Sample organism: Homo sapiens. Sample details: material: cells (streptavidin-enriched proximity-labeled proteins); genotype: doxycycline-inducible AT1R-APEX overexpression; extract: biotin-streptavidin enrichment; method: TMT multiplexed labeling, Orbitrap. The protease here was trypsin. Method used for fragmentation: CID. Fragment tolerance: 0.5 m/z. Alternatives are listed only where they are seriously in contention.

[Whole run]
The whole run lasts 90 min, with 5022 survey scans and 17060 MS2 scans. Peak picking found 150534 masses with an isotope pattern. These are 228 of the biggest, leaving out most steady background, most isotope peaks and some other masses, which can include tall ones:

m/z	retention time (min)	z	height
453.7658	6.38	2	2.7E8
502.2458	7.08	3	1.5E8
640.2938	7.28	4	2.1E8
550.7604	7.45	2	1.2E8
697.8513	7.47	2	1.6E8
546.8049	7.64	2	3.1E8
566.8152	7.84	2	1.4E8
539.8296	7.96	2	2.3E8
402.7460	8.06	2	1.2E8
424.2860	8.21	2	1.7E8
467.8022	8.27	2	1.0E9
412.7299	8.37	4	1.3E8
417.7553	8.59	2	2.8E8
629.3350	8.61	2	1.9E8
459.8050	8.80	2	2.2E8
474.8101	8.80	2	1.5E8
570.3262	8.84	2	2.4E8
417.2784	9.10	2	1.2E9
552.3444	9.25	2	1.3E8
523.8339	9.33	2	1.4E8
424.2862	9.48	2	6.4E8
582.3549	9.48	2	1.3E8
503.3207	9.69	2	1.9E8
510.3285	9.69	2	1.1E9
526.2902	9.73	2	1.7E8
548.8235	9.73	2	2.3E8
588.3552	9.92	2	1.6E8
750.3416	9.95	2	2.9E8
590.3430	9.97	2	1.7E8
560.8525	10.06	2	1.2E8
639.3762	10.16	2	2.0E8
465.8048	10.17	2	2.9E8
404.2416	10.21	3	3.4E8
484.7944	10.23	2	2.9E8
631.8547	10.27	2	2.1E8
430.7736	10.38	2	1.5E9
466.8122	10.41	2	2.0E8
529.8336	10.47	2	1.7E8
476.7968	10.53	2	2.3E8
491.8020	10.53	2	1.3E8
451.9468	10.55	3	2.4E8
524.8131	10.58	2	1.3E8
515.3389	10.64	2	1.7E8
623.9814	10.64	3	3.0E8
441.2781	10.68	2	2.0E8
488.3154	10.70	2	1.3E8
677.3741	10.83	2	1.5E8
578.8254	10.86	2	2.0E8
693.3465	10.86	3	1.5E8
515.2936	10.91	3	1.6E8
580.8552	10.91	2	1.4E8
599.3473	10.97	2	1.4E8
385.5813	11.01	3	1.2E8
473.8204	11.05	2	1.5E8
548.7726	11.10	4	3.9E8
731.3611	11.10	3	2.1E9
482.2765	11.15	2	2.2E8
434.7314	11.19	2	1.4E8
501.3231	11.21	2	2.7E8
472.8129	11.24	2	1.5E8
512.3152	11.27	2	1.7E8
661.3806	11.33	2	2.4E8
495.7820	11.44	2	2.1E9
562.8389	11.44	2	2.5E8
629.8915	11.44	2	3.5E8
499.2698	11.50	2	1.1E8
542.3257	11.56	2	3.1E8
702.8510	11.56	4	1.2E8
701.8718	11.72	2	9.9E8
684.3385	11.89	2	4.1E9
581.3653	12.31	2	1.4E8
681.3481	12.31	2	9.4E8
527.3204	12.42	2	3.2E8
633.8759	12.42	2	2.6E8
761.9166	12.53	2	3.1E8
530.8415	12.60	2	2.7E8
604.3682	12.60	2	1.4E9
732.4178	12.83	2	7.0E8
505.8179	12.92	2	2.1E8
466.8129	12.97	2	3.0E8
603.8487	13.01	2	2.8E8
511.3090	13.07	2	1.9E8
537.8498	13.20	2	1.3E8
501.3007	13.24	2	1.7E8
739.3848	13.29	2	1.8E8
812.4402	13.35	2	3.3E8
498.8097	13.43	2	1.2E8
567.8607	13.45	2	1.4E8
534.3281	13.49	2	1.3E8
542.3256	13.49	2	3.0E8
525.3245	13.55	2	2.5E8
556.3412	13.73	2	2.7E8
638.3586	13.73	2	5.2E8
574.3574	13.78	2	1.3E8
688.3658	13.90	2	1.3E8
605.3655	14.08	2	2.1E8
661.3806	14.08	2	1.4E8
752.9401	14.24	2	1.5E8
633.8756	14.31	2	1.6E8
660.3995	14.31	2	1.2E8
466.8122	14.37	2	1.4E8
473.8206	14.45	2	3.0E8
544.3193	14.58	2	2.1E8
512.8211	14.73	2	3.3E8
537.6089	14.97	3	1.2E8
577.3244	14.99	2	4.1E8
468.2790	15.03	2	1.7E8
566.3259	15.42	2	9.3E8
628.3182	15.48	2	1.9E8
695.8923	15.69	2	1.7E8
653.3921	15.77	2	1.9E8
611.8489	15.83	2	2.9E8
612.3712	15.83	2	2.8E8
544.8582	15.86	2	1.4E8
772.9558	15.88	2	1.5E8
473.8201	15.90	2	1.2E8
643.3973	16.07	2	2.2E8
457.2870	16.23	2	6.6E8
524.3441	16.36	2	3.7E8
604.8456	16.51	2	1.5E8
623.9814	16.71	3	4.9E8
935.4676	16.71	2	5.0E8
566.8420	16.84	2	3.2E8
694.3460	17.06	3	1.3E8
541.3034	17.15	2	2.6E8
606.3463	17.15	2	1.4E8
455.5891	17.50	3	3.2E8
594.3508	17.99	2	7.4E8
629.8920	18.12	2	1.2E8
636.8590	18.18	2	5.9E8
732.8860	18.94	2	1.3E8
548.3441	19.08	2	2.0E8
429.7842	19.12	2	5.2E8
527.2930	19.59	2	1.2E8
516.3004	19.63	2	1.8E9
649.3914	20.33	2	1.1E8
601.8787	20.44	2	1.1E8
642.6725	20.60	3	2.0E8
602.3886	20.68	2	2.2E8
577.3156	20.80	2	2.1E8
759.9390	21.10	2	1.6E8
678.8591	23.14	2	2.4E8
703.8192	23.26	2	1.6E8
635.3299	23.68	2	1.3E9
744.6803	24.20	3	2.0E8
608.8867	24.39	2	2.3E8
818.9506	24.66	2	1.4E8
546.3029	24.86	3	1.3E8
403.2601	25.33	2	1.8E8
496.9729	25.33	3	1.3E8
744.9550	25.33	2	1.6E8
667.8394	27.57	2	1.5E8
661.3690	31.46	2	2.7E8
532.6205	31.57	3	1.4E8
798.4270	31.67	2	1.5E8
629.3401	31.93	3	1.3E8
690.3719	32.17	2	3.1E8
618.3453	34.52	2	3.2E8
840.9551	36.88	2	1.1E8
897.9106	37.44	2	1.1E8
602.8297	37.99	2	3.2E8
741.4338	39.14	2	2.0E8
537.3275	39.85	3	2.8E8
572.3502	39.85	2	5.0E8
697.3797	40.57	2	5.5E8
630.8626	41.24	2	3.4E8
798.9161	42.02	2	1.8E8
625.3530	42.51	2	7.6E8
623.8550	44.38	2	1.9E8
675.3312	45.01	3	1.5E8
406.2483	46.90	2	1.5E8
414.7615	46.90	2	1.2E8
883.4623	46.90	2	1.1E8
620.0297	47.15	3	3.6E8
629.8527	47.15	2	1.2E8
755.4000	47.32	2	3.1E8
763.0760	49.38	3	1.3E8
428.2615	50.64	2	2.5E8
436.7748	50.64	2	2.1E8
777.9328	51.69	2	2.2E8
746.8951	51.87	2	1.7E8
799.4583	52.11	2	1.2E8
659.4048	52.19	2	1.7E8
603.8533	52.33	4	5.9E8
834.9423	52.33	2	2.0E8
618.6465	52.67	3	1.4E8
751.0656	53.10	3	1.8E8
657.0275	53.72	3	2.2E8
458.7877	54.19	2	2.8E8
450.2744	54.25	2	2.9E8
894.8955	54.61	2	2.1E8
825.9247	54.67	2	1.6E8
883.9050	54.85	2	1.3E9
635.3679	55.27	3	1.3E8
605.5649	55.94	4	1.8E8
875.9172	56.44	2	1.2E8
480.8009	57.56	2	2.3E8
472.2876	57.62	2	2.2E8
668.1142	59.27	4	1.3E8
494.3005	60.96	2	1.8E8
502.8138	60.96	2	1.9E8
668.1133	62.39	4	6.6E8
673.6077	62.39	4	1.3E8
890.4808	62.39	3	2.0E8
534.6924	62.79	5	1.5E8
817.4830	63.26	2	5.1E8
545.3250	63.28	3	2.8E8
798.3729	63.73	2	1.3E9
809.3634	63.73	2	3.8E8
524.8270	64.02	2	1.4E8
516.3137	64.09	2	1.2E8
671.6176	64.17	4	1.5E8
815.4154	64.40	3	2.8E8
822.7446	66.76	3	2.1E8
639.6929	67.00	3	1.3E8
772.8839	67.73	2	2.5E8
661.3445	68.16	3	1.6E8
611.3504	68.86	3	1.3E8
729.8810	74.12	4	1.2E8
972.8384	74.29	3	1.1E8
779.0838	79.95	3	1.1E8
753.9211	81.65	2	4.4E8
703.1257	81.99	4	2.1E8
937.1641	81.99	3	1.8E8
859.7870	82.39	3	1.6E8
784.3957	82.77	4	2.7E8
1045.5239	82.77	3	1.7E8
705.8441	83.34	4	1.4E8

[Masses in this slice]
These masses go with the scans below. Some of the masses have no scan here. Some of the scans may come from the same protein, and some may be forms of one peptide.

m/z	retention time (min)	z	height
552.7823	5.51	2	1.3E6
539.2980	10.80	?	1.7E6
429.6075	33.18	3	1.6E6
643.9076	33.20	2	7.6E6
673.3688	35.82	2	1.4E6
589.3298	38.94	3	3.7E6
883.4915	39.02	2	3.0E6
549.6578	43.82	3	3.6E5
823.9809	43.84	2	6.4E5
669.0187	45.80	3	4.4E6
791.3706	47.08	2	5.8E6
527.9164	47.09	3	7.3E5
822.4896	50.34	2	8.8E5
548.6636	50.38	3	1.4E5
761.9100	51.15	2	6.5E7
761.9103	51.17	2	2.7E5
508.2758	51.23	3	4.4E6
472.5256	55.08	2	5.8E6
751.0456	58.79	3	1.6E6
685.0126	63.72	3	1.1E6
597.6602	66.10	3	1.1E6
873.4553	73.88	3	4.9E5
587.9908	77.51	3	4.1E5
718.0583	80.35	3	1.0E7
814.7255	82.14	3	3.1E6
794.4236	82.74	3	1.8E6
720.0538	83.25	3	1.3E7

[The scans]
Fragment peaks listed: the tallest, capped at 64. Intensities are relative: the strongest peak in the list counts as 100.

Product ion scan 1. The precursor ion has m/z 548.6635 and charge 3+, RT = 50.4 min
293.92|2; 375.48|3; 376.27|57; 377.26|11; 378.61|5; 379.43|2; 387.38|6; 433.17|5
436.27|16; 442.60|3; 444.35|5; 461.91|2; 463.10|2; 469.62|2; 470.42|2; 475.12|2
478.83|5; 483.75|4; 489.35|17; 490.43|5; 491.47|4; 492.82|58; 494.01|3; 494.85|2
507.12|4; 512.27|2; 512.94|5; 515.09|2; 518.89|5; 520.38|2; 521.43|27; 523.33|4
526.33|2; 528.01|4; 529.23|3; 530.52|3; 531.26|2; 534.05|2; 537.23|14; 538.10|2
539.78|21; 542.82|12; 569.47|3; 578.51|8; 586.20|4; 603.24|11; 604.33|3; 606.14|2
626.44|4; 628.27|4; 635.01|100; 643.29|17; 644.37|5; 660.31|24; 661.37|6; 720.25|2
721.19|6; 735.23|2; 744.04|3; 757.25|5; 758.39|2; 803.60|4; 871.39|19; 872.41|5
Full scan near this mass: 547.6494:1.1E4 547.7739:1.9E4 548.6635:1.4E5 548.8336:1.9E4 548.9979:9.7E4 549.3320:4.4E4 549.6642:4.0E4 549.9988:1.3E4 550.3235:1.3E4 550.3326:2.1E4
First choice: [TMT6plex]-GVEIENLGNLK[TMT6plex]
Probability correct: 99%
Peaks accounted for: 376.27 [y1+] | 377.26 [y1+ M+1] | 436.27 [b6++] | 489.35 [y2+] | 490.43 [y2+ M+1] | 492.82 [b7++] | 521.43 [b8++] | 542.82 [prec-H2O+++] | 578.51 [b9++] | 603.24 [y3+] | 604.33 [y3+ M+1] | 628.27 [b4+] | 635.01 [b10++] | 643.29 [y4-NH3+] | 644.37 [y4-NH3+ M+1] | 660.31 [y4+] | 661.37 [y4+ M+1] | 757.25 [b5+] | 758.39 [b5+ M+1] | 871.39 [b6+] | 872.41 [b6+ M+1]

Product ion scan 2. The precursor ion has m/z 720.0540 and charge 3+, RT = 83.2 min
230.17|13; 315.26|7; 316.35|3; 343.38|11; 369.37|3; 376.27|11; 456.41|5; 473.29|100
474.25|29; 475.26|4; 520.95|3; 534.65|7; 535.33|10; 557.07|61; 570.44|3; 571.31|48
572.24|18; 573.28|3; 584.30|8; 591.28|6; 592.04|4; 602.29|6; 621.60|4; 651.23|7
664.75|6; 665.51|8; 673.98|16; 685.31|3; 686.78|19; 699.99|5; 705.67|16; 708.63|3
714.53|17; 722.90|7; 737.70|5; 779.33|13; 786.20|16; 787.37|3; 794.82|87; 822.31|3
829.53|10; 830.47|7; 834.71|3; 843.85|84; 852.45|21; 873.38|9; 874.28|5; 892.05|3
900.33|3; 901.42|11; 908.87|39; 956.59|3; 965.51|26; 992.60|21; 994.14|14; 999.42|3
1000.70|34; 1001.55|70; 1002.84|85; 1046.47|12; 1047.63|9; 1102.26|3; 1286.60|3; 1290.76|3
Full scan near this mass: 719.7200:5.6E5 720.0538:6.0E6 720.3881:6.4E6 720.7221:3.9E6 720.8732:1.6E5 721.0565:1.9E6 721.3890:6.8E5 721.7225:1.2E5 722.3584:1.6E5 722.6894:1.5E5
First choice: unknown

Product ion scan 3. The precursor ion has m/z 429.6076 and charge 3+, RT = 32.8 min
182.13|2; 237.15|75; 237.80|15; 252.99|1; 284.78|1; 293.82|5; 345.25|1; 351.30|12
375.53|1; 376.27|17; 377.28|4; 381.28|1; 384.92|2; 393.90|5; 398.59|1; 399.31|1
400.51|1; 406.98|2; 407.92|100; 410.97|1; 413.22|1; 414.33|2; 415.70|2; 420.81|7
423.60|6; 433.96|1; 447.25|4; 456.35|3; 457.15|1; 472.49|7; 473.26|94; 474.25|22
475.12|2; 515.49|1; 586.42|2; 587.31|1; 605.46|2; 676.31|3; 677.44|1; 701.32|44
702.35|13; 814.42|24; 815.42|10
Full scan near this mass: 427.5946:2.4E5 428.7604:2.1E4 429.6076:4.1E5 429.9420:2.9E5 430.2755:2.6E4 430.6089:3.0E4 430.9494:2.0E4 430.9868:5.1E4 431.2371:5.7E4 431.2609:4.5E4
First choice: [TMT6plex]-ALTADLPK[TMT6plex]
Probability correct: 99%
Peaks accounted for: 237.15 [y2++] | 351.30 [y4++ or b5++] | 376.27 [y1+] | 377.28 [y1+ M+1] | 407.92 [b6++] | 423.60 [prec-H2O+++] | 447.25 [b7-H2O++] | 473.26 [y2+] | 474.25 [y2+ M+1] | 701.32 [b5+ or y4+] | 814.42 [b6+] | 815.42 [b6+ M+1]

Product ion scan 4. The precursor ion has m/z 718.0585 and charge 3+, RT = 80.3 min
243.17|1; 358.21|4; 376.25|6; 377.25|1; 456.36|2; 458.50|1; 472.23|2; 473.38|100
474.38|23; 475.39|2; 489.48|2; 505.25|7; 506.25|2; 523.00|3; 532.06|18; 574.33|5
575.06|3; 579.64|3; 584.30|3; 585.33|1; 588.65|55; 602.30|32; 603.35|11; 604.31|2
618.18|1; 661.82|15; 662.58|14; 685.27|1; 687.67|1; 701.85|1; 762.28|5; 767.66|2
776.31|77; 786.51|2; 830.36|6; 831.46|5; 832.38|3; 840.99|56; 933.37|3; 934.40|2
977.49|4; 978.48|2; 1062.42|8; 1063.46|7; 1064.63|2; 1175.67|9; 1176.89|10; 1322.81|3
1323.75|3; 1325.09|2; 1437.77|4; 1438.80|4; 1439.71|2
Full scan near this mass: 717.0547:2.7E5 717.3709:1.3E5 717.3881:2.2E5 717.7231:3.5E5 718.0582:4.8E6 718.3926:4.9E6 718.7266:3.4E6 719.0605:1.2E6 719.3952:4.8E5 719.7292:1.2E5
First choice: [TMT6plex]-LLDNTM[Oxidation]EIFDIEPK[TMT6plex]
Probability correct: 99%
Peaks accounted for: 376.25 [y1+] | 377.25 [y1+ M+1] | 473.38 [y2+] | 474.38 [y2+ M+1] | 489.48 [y6++] | 532.06 [b7++] | 584.30 [y3-H2O+] | 585.33 [y3-H2O+ M+1] | 588.65 [b8++] | 602.30 [y3+] | 603.35 [y3+ M+1] | 661.82 [b9++] | 685.27 [b4+] | 776.31 [b11++] | 786.51 [b5+] | 830.36 [y5+] | 933.37 [b6+] | 934.40 [b6+ M+1] | 977.49 [y6+] | 978.48 [y6+ M+1] | 1062.42 [b7+] | 1063.46 [b7+ M+1] | 1175.67 [b8+] | 1322.81 [b9+] | 1437.77 [b10+] | 1438.80 [b10+ M+1]

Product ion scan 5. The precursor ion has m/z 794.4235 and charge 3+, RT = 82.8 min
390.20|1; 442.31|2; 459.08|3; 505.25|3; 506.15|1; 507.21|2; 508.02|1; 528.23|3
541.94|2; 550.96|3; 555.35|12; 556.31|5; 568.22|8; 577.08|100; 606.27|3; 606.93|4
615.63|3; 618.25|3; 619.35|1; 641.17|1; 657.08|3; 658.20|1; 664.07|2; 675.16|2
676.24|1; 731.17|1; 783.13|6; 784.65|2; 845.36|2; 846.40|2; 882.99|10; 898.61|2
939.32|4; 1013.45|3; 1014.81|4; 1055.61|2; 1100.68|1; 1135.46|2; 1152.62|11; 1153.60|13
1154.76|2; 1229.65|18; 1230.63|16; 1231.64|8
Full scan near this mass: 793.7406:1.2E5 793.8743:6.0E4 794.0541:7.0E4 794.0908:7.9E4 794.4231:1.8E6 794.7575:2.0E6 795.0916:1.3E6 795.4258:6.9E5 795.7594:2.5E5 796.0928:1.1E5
First choice: [TMT6plex]-LVLPMDDSEPPLNLLDNTR
Probability correct: 99%
Peaks accounted for: 442.31 [b2+] | 505.25 [y4+] | 506.15 [y4+ M+1] | 528.23 [y9++] | 555.35 [b3+] | 556.31 [b3+ M+1] | 577.08 [y10++] | 606.27 [b9-H2O++] | 618.25 [y5+] | 619.35 [y5+ M+1] | 664.07 [b10++] | 845.36 [y7+] | 1013.45 [b7+] | 1152.62 [y10+] | 1229.65 [b9+] | 1230.63 [b9+ M+1]

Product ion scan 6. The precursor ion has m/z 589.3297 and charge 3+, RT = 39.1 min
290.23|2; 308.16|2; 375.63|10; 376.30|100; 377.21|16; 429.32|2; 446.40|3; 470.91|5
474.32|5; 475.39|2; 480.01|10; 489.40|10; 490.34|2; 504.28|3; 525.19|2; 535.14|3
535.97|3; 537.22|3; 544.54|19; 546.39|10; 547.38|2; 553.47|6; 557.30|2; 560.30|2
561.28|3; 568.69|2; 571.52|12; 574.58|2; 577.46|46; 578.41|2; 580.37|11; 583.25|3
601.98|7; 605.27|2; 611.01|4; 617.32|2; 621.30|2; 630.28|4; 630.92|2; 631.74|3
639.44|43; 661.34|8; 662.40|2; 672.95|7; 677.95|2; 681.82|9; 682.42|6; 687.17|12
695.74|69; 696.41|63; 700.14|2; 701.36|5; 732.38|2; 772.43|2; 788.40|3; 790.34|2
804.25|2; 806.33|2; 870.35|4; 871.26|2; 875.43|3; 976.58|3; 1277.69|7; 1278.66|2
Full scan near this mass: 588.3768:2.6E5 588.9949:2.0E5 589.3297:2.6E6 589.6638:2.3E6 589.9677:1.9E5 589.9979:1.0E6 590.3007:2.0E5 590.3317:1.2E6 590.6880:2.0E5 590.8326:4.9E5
First choice: [TMT6plex]-MILNSSTEDGIK[TMT6plex]
Probability correct: 99%
Peaks accounted for: 376.30 [y1+] | 377.21 [y1+ M+1] | 474.32 [b2+] | 475.39 [b2+ M+1] | 480.01 [b7-H2O++] | 489.40 [y2+] | 490.34 [y2+ M+1] | 544.54 [b8-H2O++] | 546.39 [y3+] | 547.38 [y3+ M+1] | 553.47 [b8++] | 601.98 [b9-H2O++] | 611.01 [b9++] | 639.44 [b10++] | 661.34 [y4+] | 662.40 [y4+ M+1] | 687.17 [b11-H2O++] | 695.74 [b11++] | 701.36 [b4+] | 788.40 [b5+] | 790.34 [y5+] | 875.43 [b6+] | 976.58 [b7+] | 1277.69 [b10+] | 1278.66 [b10+ M+1]

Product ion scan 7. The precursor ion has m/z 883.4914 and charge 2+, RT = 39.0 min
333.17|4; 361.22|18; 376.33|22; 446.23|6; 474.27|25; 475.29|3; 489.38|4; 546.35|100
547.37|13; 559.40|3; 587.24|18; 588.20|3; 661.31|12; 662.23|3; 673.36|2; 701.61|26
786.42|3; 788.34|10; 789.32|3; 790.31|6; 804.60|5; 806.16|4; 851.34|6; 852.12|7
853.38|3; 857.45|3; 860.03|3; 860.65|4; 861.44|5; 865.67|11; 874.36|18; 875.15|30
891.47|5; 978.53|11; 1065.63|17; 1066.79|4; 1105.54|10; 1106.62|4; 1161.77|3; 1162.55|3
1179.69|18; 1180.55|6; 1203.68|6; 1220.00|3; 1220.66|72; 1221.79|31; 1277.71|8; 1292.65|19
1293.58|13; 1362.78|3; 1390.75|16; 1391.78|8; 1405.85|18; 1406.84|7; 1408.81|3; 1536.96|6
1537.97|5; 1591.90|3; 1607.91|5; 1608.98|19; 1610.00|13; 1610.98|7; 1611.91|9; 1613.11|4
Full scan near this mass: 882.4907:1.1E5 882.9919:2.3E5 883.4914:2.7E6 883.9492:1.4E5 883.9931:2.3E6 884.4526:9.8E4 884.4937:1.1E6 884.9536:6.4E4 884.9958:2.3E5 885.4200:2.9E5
The same neutral mass as scan 6, at another charge and at about the same time. The peaks in common include that scan's b4+, b5+, b10+, y1+, y2+, y3+, y4+ and y5+.
First choice: [TMT6plex]-MILNSSTEDGIK[TMT6plex]
Probability correct: 99%
Peaks accounted for: 333.17 [a1+] | 361.22 [b1+] | 376.33 [y1+] | 474.27 [b2+] | 475.29 [b2+ M+1] | 489.38 [y2+] | 546.35 [y3+] | 547.37 [y3+ M+1] | 559.40 [a3+] | 587.24 [b3+] | 588.20 [b3+ M+1] | 661.31 [y4+] | 662.23 [y4+ M+1] | 673.36 [a4+] | 701.61 [b4+] | 788.34 [b5+] | 789.32 [b5+ M+1] | 790.31 [y5+] | 857.45 [b6-H2O+] | 891.47 [y6+] | 978.53 [y7+] | 1065.63 [y8+] | 1066.79 [y8+ M+1] | 1105.54 [b8+] | 1106.62 [b8+ M+1] | 1179.69 [y9+] | 1180.55 [y9+ M+1] | 1203.68 [b9-NH3+] | 1220.66 [b9+] | 1221.79 [b9+ M+1] | 1277.71 [b10+] | 1292.65 [y10+] | 1293.58 [y10+ M+1] | 1362.78 [a11+] | 1390.75 [b11+] | 1391.78 [b11+ M+1] | 1405.85 [y11+] | 1406.84 [y11+ M+1]

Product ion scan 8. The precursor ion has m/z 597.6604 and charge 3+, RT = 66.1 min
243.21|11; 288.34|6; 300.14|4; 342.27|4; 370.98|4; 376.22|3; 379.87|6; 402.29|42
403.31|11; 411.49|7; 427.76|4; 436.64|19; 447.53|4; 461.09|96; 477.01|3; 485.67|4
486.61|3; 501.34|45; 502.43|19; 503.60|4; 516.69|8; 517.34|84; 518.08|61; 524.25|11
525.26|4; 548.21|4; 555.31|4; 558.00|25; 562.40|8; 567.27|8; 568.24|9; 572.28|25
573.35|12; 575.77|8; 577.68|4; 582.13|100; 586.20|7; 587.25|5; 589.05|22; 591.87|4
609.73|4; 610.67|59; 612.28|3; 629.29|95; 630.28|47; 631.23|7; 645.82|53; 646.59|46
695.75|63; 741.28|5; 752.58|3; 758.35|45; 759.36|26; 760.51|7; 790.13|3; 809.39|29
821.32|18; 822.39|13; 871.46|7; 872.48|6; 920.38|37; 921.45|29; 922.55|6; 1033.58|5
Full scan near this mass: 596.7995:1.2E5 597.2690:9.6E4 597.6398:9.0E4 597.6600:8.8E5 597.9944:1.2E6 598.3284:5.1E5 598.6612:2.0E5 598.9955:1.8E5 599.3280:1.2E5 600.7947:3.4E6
First choice: [TMT6plex]-YMAPEVLEGAVNLR
Probability correct: 99%
Peaks accounted for: 379.87 [y7++] | 402.29 [y3+] | 403.31 [y3+ M+1] | 436.64 [y8++] | 485.67 [y9++] | 501.34 [y4+] | 502.43 [y4+ M+1] | 517.34 [b7++] | 524.25 [b2+] | 525.26 [b2+ M+1] | 555.31 [y5-NH3+] | 567.27 [a3+] | 572.28 [y5+] | 573.35 [y5+ M+1] | 582.13 [b8++] | 610.67 [b9++] | 612.28 [y6-NH3+] | 629.29 [y6+] | 630.28 [y6+ M+1] | 645.82 [b10++] | 695.75 [b11++] | 741.28 [y7-NH3+] | 758.35 [y7+] | 759.36 [y7+ M+1] | 809.39 [b13++] | 821.32 [b5+] | 871.46 [y8+] | 920.38 [b6+] | 1033.58 [b7+]

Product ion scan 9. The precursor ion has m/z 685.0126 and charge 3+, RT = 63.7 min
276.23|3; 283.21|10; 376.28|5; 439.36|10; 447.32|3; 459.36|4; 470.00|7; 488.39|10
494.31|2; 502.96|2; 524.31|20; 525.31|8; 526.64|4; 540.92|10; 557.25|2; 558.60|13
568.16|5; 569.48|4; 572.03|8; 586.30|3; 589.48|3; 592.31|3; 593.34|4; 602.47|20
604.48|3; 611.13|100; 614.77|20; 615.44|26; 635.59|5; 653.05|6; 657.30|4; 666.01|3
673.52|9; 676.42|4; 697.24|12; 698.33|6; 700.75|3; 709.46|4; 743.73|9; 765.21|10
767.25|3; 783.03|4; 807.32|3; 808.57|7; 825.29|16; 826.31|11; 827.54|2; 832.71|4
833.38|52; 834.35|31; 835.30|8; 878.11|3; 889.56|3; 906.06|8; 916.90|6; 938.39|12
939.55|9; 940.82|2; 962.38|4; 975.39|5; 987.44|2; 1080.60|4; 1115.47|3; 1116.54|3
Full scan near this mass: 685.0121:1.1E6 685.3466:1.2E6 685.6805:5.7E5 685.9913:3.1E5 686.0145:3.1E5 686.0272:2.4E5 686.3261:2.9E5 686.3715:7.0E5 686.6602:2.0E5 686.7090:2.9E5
First choice: [TMT6plex]-FFPPDPGQLQEEYTR
Probability correct: 99%
Peaks accounted for: 276.23 [y2+] | 439.36 [y3+] | 494.31 [b7++] | 524.31 [b2+] | 525.31 [b2+ M+1] | 558.60 [b8++] | 568.16 [y4+] | 593.34 [a3+] | 611.13 [y10++] | 614.77 [b9++] | 697.24 [y5+] | 698.33 [y5+ M+1] | 743.73 [b11++] | 765.21 [y13++] | 807.32 [y6-H2O+] | 825.29 [y6+] | 833.38 [b5+] | 834.35 [b5+ M+1] | 889.56 [b13++] | 938.39 [y7+] | 939.55 [y7+ M+1] | 987.44 [b7+] | 1115.47 [b8+]

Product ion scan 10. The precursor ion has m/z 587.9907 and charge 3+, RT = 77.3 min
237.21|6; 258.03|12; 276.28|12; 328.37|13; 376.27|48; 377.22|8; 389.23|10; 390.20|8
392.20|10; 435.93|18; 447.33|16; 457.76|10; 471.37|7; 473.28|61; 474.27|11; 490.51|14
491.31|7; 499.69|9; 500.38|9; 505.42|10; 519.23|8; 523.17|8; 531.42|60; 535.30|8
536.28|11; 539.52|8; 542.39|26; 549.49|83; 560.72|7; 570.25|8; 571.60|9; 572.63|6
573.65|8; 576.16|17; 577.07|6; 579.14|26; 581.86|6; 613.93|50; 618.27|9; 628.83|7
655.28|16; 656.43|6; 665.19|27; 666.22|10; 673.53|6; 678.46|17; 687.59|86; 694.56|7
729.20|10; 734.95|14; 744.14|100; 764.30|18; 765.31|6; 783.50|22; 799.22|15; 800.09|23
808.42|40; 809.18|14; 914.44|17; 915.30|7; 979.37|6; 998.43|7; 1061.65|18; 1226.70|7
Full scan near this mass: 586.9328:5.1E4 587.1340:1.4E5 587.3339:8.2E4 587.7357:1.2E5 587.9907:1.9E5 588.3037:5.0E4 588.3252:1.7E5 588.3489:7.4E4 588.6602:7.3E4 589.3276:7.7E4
First choice: [TMT6plex]-LQALQSQVEFLEQ
Probability correct: 90%
Peaks accounted for: 258.03 [y2-H2O+] | 276.28 [y2+] | 328.37 [b4++] | 389.23 [y3+] | 435.93 [b6++] | 471.37 [b2+] | 499.69 [b7++] | 519.23 [y4-NH3+] | 536.28 [y4+] | 542.39 [b3+] | 549.49 [b8++] | 613.93 [b9++] | 655.28 [b4+] | 656.43 [b4+ M+1] | 665.19 [y5+] | 666.22 [y5+ M+1] | 678.46 [b10-H2O++] | 687.59 [b10++] | 734.95 [b11-H2O++] | 744.14 [b11++] | 764.30 [y6+] | 765.31 [y6+ M+1] | 783.50 [b5+] | 808.42 [b12++] | 979.37 [y8+] | 998.43 [b7+] | 1226.70 [b9+]

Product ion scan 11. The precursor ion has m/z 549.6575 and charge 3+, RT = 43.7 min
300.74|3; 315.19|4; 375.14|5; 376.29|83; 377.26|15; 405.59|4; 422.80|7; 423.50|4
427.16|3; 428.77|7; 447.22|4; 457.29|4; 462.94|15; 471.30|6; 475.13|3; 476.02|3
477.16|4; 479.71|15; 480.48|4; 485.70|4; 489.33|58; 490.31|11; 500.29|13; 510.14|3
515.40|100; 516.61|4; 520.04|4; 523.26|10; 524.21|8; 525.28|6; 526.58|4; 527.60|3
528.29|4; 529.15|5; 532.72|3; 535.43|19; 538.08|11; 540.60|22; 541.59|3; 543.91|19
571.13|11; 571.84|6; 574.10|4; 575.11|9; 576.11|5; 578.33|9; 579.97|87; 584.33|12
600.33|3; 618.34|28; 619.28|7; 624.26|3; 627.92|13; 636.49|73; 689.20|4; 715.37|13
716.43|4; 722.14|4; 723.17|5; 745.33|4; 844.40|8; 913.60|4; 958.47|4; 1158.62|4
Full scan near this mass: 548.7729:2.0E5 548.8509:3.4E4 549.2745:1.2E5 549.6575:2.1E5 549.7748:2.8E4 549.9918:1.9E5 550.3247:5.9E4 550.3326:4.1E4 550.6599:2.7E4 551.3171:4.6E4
First choice: [TMT6plex]-QILMENAELK[TMT6plex]
Probability correct: 99%
Peaks accounted for: 376.29 [y1+] | 377.26 [y1+ M+1] | 422.80 [b5++] | 479.71 [b6++] | 489.33 [y2+] | 490.31 [y2+ M+1] | 515.40 [b7++] | 523.26 [y7-H2O++] | 543.91 [prec-H2O+++] | 579.97 [b8++] | 584.33 [b3+] | 600.33 [y3-H2O+] | 618.34 [y3+] | 619.28 [y3+ M+1] | 636.49 [b9++] | 715.37 [b4+] | 716.43 [b4+ M+1] | 844.40 [b5+] | 958.47 [b6+]

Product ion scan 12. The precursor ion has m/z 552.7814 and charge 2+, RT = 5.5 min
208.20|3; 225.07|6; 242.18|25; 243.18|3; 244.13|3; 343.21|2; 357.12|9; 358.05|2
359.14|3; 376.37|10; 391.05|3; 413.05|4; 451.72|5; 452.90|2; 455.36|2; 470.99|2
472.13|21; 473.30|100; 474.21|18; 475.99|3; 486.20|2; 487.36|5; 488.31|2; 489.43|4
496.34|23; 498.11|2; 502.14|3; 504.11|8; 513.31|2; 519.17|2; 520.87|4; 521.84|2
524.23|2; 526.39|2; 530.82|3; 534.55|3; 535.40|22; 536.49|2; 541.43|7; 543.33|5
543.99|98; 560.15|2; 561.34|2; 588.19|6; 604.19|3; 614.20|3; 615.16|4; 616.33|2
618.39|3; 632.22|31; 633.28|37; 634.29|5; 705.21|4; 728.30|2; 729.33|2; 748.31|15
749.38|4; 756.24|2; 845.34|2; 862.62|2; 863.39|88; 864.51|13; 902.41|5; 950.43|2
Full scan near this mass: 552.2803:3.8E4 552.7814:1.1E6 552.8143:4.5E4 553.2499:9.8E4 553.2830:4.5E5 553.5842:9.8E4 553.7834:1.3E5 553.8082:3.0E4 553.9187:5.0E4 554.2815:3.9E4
First choice: IQDDC[Carbamidomethyl]PK[TMT6plex]
Probability correct: 99%
Peaks accounted for: 225.07 [b2-NH3+] | 242.18 [b2+] | 357.12 [b3+] | 358.05 [b3+ M+1] | 359.14 [y1-NH3+] | 376.37 [y1+] | 472.13 [b4+] | 473.30 [y2+] | 474.21 [y2+ M+1] | 496.34 [y6++] | 543.99 [prec-H2O++] | 604.19 [a5+] | 614.20 [b5-H2O+] | 615.16 [b5-NH3+] | 632.22 [b5+] | 633.28 [y3+] | 634.29 [y3+ M+1] | 729.33 [b6+] | 748.31 [y4+] | 749.38 [y4+ M+1] | 845.34 [y5-H2O+] | 863.39 [y5+] | 864.51 [y5+ M+1]

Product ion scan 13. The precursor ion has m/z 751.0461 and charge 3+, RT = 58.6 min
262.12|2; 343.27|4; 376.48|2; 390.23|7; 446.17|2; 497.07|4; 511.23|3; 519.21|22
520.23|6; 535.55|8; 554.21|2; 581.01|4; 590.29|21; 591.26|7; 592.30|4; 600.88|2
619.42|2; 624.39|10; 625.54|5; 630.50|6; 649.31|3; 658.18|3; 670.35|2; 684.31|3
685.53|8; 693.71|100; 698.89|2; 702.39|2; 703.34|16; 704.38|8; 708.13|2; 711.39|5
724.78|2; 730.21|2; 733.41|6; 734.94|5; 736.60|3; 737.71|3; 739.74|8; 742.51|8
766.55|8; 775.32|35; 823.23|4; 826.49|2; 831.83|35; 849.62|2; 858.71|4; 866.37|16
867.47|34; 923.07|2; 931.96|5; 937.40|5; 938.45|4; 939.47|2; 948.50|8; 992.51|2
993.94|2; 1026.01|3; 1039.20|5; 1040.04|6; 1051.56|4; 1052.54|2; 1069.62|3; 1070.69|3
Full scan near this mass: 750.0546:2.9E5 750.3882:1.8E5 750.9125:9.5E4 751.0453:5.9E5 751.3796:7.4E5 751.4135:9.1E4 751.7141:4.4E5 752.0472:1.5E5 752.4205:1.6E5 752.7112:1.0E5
First choice: [TMT6plex]-LPAISDQDMNAYLAEQSR
Probability correct: 99%
Peaks accounted for: 262.12 [y2+] | 343.27 [b1+] | 390.23 [y3+] | 511.23 [b3+] | 519.21 [y4+] | 520.23 [y4+ M+1] | 590.29 [y5+] | 591.26 [y5+ M+1] | 624.39 [b4+] | 625.54 [b4+ M+1] | 693.71 [b11++] | 703.34 [y6+] | 704.38 [y6+ M+1] | 711.39 [b5+] | 775.32 [b12++] | 826.49 [b6+] | 831.83 [b13++] | 866.37 [y7+] | 937.40 [y8+] | 938.45 [y8+ M+1] | 1069.62 [b8+] | 1070.69 [b8+ M+1]

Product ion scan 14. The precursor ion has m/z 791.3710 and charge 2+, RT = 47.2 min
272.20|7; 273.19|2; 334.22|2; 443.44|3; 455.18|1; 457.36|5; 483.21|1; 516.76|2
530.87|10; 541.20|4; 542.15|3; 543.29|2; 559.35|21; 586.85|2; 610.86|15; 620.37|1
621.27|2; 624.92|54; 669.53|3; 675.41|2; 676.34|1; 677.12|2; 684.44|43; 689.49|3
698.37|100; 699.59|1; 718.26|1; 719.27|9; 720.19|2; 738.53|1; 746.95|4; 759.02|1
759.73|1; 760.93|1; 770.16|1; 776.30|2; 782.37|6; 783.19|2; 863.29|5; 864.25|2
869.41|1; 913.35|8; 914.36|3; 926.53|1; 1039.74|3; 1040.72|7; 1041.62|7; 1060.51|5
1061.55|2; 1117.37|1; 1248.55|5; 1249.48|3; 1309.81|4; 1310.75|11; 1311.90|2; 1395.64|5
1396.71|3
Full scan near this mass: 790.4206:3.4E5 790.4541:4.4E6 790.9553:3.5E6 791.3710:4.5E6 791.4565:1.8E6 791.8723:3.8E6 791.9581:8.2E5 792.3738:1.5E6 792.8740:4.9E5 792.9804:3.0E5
First choice: [TMT6plex]-GYGPDGHFGMFPA
Probability correct: 99%
Peaks accounted for: 334.22 [y3+] | 530.87 [b8++] | 559.35 [b9++] | 624.92 [b10++] | 698.37 [b11++] | 719.27 [b5+] | 720.19 [b5+ M+1] | 746.95 [b12++] | 776.30 [b6+] | 782.37 [prec-H2O++] | 863.29 [y8+] | 864.25 [y8+ M+1] | 913.35 [b7+] | 914.36 [b7+ M+1] | 1060.51 [b8+] | 1061.55 [b8+ M+1] | 1248.55 [b10+] | 1249.48 [b10+ M+1] | 1395.64 [b11+] | 1396.71 [b11+ M+1]

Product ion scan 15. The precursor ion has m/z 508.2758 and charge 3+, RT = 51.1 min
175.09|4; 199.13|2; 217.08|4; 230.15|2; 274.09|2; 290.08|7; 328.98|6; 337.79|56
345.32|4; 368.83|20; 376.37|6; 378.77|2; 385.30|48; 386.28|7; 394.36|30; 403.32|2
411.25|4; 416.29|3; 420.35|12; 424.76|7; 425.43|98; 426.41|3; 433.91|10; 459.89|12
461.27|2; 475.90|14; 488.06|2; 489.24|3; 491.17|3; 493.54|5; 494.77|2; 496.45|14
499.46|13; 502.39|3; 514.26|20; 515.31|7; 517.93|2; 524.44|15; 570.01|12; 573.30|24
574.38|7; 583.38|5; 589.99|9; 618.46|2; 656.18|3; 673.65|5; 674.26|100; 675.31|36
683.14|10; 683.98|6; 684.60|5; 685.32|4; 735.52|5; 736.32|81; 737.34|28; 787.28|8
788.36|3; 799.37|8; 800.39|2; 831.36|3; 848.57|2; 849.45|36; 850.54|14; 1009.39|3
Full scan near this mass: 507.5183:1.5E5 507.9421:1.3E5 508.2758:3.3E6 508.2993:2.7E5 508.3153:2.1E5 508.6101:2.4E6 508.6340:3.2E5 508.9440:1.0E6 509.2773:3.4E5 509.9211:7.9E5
First choice: [TMT6plex]-ITEYLC[Carbamidomethyl]EPLR
Probability correct: 99%
Peaks accounted for: 175.09 [y1+] | 337.79 [y5++] | 368.83 [b4++] | 385.30 [y3+] | 386.28 [y3+ M+1] | 394.36 [y6++] | 425.43 [b5++] | 475.90 [y7++] | 496.45 [b6-H2O++] | 514.26 [y4+] | 515.31 [y4+ M+1] | 570.01 [b7++] | 573.30 [b3+] | 574.38 [b3+ M+1] | 618.46 [b8++] | 674.26 [y5+] | 675.31 [y5+ M+1] | 736.32 [b4+] | 737.34 [b4+ M+1] | 787.28 [y6+] | 788.36 [y6+ M+1] | 849.45 [b5+] | 850.54 [b5+ M+1] | 1009.39 [b6+]

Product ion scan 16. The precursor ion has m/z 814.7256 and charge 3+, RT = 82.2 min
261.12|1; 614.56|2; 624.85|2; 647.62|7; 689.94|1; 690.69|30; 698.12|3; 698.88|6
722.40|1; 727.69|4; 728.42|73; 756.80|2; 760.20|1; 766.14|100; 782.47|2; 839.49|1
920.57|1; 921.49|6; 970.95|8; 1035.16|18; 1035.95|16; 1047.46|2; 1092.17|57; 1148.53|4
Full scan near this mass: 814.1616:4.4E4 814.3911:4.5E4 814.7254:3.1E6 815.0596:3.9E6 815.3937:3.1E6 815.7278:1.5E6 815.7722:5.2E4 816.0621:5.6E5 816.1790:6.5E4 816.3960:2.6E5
First choice: [TMT6plex]-GYGPDGHFGMFPANYVELIE
Probability correct: 90%
Peaks accounted for: 261.12 [y2+] | 698.12 [b11++] | 970.95 [b16++] | 1035.16 [b17++] | 1148.53 [b19++]

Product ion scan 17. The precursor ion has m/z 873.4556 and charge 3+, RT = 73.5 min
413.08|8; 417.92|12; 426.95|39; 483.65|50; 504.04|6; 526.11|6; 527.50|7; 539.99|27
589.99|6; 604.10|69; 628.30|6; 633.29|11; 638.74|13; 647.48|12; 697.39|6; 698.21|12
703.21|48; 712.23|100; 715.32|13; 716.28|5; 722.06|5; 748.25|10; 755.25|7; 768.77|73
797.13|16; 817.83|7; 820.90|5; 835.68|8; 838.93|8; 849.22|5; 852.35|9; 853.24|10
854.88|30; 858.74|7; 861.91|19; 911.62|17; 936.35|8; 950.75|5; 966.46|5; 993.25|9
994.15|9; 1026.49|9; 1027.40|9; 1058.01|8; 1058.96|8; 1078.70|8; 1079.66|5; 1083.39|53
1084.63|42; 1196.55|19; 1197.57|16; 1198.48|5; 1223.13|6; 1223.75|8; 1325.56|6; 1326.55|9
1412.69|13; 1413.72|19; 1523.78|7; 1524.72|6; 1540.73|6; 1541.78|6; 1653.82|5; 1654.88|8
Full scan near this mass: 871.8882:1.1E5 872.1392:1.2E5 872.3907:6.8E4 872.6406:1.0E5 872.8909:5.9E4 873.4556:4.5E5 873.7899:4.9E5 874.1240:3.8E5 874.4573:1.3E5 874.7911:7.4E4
First choice: [TMT6plex]-ALLTSHLLQSEIGDYDETLDR
Probability correct: 99%
Peaks accounted for: 426.95 [b6++] | 483.65 [b7++] | 527.50 [b3+] | 539.99 [b8++] | 604.10 [b9++] | 628.30 [b4+] | 633.29 [y5+] | 638.74 [b10-H2O++ or b10-NH3++] | 647.48 [b10++] | 697.39 [b5-H2O+] | 703.21 [b11-H2O++] | 712.23 [b11++] | 715.32 [b5+] | 716.28 [b5+ M+1] | 748.25 [y6+] | 768.77 [b12++] | 797.13 [b13++] | 852.35 [b6+] | 854.88 [b14++] | 911.62 [y7+] | 936.35 [b15++] | 993.25 [b16++] | 1026.49 [y8+] | 1058.01 [b17++] | 1078.70 [b8+] | 1079.66 [b8+ M+1] | 1083.39 [y9+] | 1196.55 [y10+] | 1197.57 [y10+ M+1] | 1325.56 [y11+] | 1412.69 [y12+] | 1540.73 [y13+] | 1541.78 [y13+ M+1] | 1653.82 [y14+]

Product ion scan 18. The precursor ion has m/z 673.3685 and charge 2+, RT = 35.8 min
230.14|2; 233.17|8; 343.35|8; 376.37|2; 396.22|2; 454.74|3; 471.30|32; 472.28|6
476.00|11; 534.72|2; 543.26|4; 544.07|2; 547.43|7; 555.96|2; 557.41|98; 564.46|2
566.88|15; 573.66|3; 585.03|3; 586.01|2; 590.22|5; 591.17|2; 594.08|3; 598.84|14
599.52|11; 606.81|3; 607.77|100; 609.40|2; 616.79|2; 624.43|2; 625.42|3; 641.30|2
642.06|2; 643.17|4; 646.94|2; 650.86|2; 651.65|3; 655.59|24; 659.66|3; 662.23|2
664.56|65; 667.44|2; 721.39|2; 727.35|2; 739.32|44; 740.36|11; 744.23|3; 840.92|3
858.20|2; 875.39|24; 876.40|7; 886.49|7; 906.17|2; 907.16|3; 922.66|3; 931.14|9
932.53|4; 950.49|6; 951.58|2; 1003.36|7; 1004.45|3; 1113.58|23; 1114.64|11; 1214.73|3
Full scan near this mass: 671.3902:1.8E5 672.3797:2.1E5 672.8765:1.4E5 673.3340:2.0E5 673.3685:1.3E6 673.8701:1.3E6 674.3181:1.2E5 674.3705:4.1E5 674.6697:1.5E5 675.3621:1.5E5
First choice: [TMT6plex]-IQPGNPNYTL
Probability correct: 99%
Peaks accounted for: 233.17 [y2+] | 343.35 [b1+] | 396.22 [y3+] | 471.30 [b2+] | 472.28 [b2+ M+1] | 590.22 [y5-NH3+] | 591.17 [y5-NH3+ M+1] | 625.42 [b4+] | 664.56 [prec-H2O++] | 739.32 [b5+] | 740.36 [b5+ M+1] | 875.39 [y8+] | 876.40 [y8+ M+1] | 932.53 [b7-H2O+] | 950.49 [b7+] | 951.58 [b7+ M+1] | 1113.58 [b8+] | 1114.64 [b8+ M+1] | 1214.73 [b9+]

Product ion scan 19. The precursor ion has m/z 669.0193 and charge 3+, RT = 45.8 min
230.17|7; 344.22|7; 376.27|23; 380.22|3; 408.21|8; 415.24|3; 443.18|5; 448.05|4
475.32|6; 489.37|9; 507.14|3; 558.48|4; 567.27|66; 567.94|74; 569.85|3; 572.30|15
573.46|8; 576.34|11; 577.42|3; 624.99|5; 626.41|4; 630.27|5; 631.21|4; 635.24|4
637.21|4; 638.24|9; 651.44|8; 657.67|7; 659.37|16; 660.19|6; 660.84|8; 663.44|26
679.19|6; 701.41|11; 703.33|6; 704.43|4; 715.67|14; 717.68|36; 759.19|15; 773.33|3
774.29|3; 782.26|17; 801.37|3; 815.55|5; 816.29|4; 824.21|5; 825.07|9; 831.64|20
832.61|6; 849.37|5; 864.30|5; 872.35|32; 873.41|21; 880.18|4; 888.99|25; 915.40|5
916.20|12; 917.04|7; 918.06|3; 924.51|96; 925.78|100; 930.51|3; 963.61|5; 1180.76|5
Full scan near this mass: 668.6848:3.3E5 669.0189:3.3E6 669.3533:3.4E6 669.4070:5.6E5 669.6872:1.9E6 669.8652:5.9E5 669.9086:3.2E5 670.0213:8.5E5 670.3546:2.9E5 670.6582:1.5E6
First choice: none found

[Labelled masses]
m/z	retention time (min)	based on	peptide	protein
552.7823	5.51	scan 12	IQDDC[Carbamidomethyl]PK[TMT6plex]	AGTR1
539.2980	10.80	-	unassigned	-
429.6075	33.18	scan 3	[TMT6plex]-ALTADLPK[TMT6plex]	FARP2
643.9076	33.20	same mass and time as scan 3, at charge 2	[TMT6plex]-ALTADLPK[TMT6plex]	FARP2
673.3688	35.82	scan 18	[TMT6plex]-IQPGNPNYTL	AP2B1
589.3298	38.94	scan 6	[TMT6plex]-MILNSSTEDGIK[TMT6plex]	AGTR1
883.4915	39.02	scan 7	[TMT6plex]-MILNSSTEDGIK[TMT6plex]	AGTR1
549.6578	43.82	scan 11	[TMT6plex]-QILMENAELK[TMT6plex]	SSX2IP
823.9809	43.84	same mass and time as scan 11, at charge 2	[TMT6plex]-QILMENAELK[TMT6plex]	SSX2IP
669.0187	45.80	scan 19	unassigned	-
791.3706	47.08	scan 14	[TMT6plex]-GYGPDGHFGMFPA	DBNL
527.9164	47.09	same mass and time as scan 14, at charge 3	[TMT6plex]-GYGPDGHFGMFPA	DBNL
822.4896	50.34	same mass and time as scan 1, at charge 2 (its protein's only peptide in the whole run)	[TMT6plex]-GVEIENLGNLK[TMT6plex]	NCOA4 (rests on one peptide)
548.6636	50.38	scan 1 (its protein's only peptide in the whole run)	[TMT6plex]-GVEIENLGNLK[TMT6plex]	NCOA4 (rests on one peptide)
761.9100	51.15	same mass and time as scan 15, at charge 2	[TMT6plex]-ITEYLC[Carbamidomethyl]EPLR	AP2B1 (or a close relative)
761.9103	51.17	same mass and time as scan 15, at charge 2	[TMT6plex]-ITEYLC[Carbamidomethyl]EPLR	AP2B1 (or a close relative)
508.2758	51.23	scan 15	[TMT6plex]-ITEYLC[Carbamidomethyl]EPLR	AP2B1 (or a close relative)
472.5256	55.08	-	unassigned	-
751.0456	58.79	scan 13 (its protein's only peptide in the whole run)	[TMT6plex]-LPAISDQDMNAYLAEQSR	PLXNA2 (rests on one peptide)
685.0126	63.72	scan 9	[TMT6plex]-FFPPDPGQLQEEYTR	FARP2
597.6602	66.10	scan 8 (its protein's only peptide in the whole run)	[TMT6plex]-YMAPEVLEGAVNLR	BMPR2 (rests on one peptide)
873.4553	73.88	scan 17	[TMT6plex]-ALLTSHLLQSEIGDYDETLDR	FARP2
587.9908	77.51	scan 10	[TMT6plex]-LQALQSQVEFLEQ	MYO18A
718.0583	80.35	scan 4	[TMT6plex]-LLDNTM[Oxidation]EIFDIEPK[TMT6plex]	FARP2
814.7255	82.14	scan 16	[TMT6plex]-GYGPDGHFGMFPANYVELIE	DBNL
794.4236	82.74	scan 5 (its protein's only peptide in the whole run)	[TMT6plex]-LVLPMDDSEPPLNLLDNTR	SLC9A6 (rests on one peptide)
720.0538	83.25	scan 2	unassigned	-

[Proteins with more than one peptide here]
- Scans 3, 4, 9 and 17: 4 peptides of FERM, ARHGEF and pleckstrin domain-containing protein 2 (FARP2, O94887). These scans cover residues 50-63, 123-137, 161-181 and 378-385 of its 1054 residues.
- Scans 6, 7 and 12: 2 peptides of Type-1 angiotensin II receptor (AGTR1, P30556). These scans cover residues 1-12 and 14-20 of its 359 residues.
- Scans 14 and 16: 2 peptides of Drebrin-like protein (DBNL, Q9UJU6). These scans cover residues 411-430 of its 430 residues.
- Scans 15 and 18: 2 peptides of AP-2 complex subunit beta (AP2B1, P63010). These scans cover residues 118-127 and 905-914 of its 937 residues. 1 of the peptides could also come from a close relative.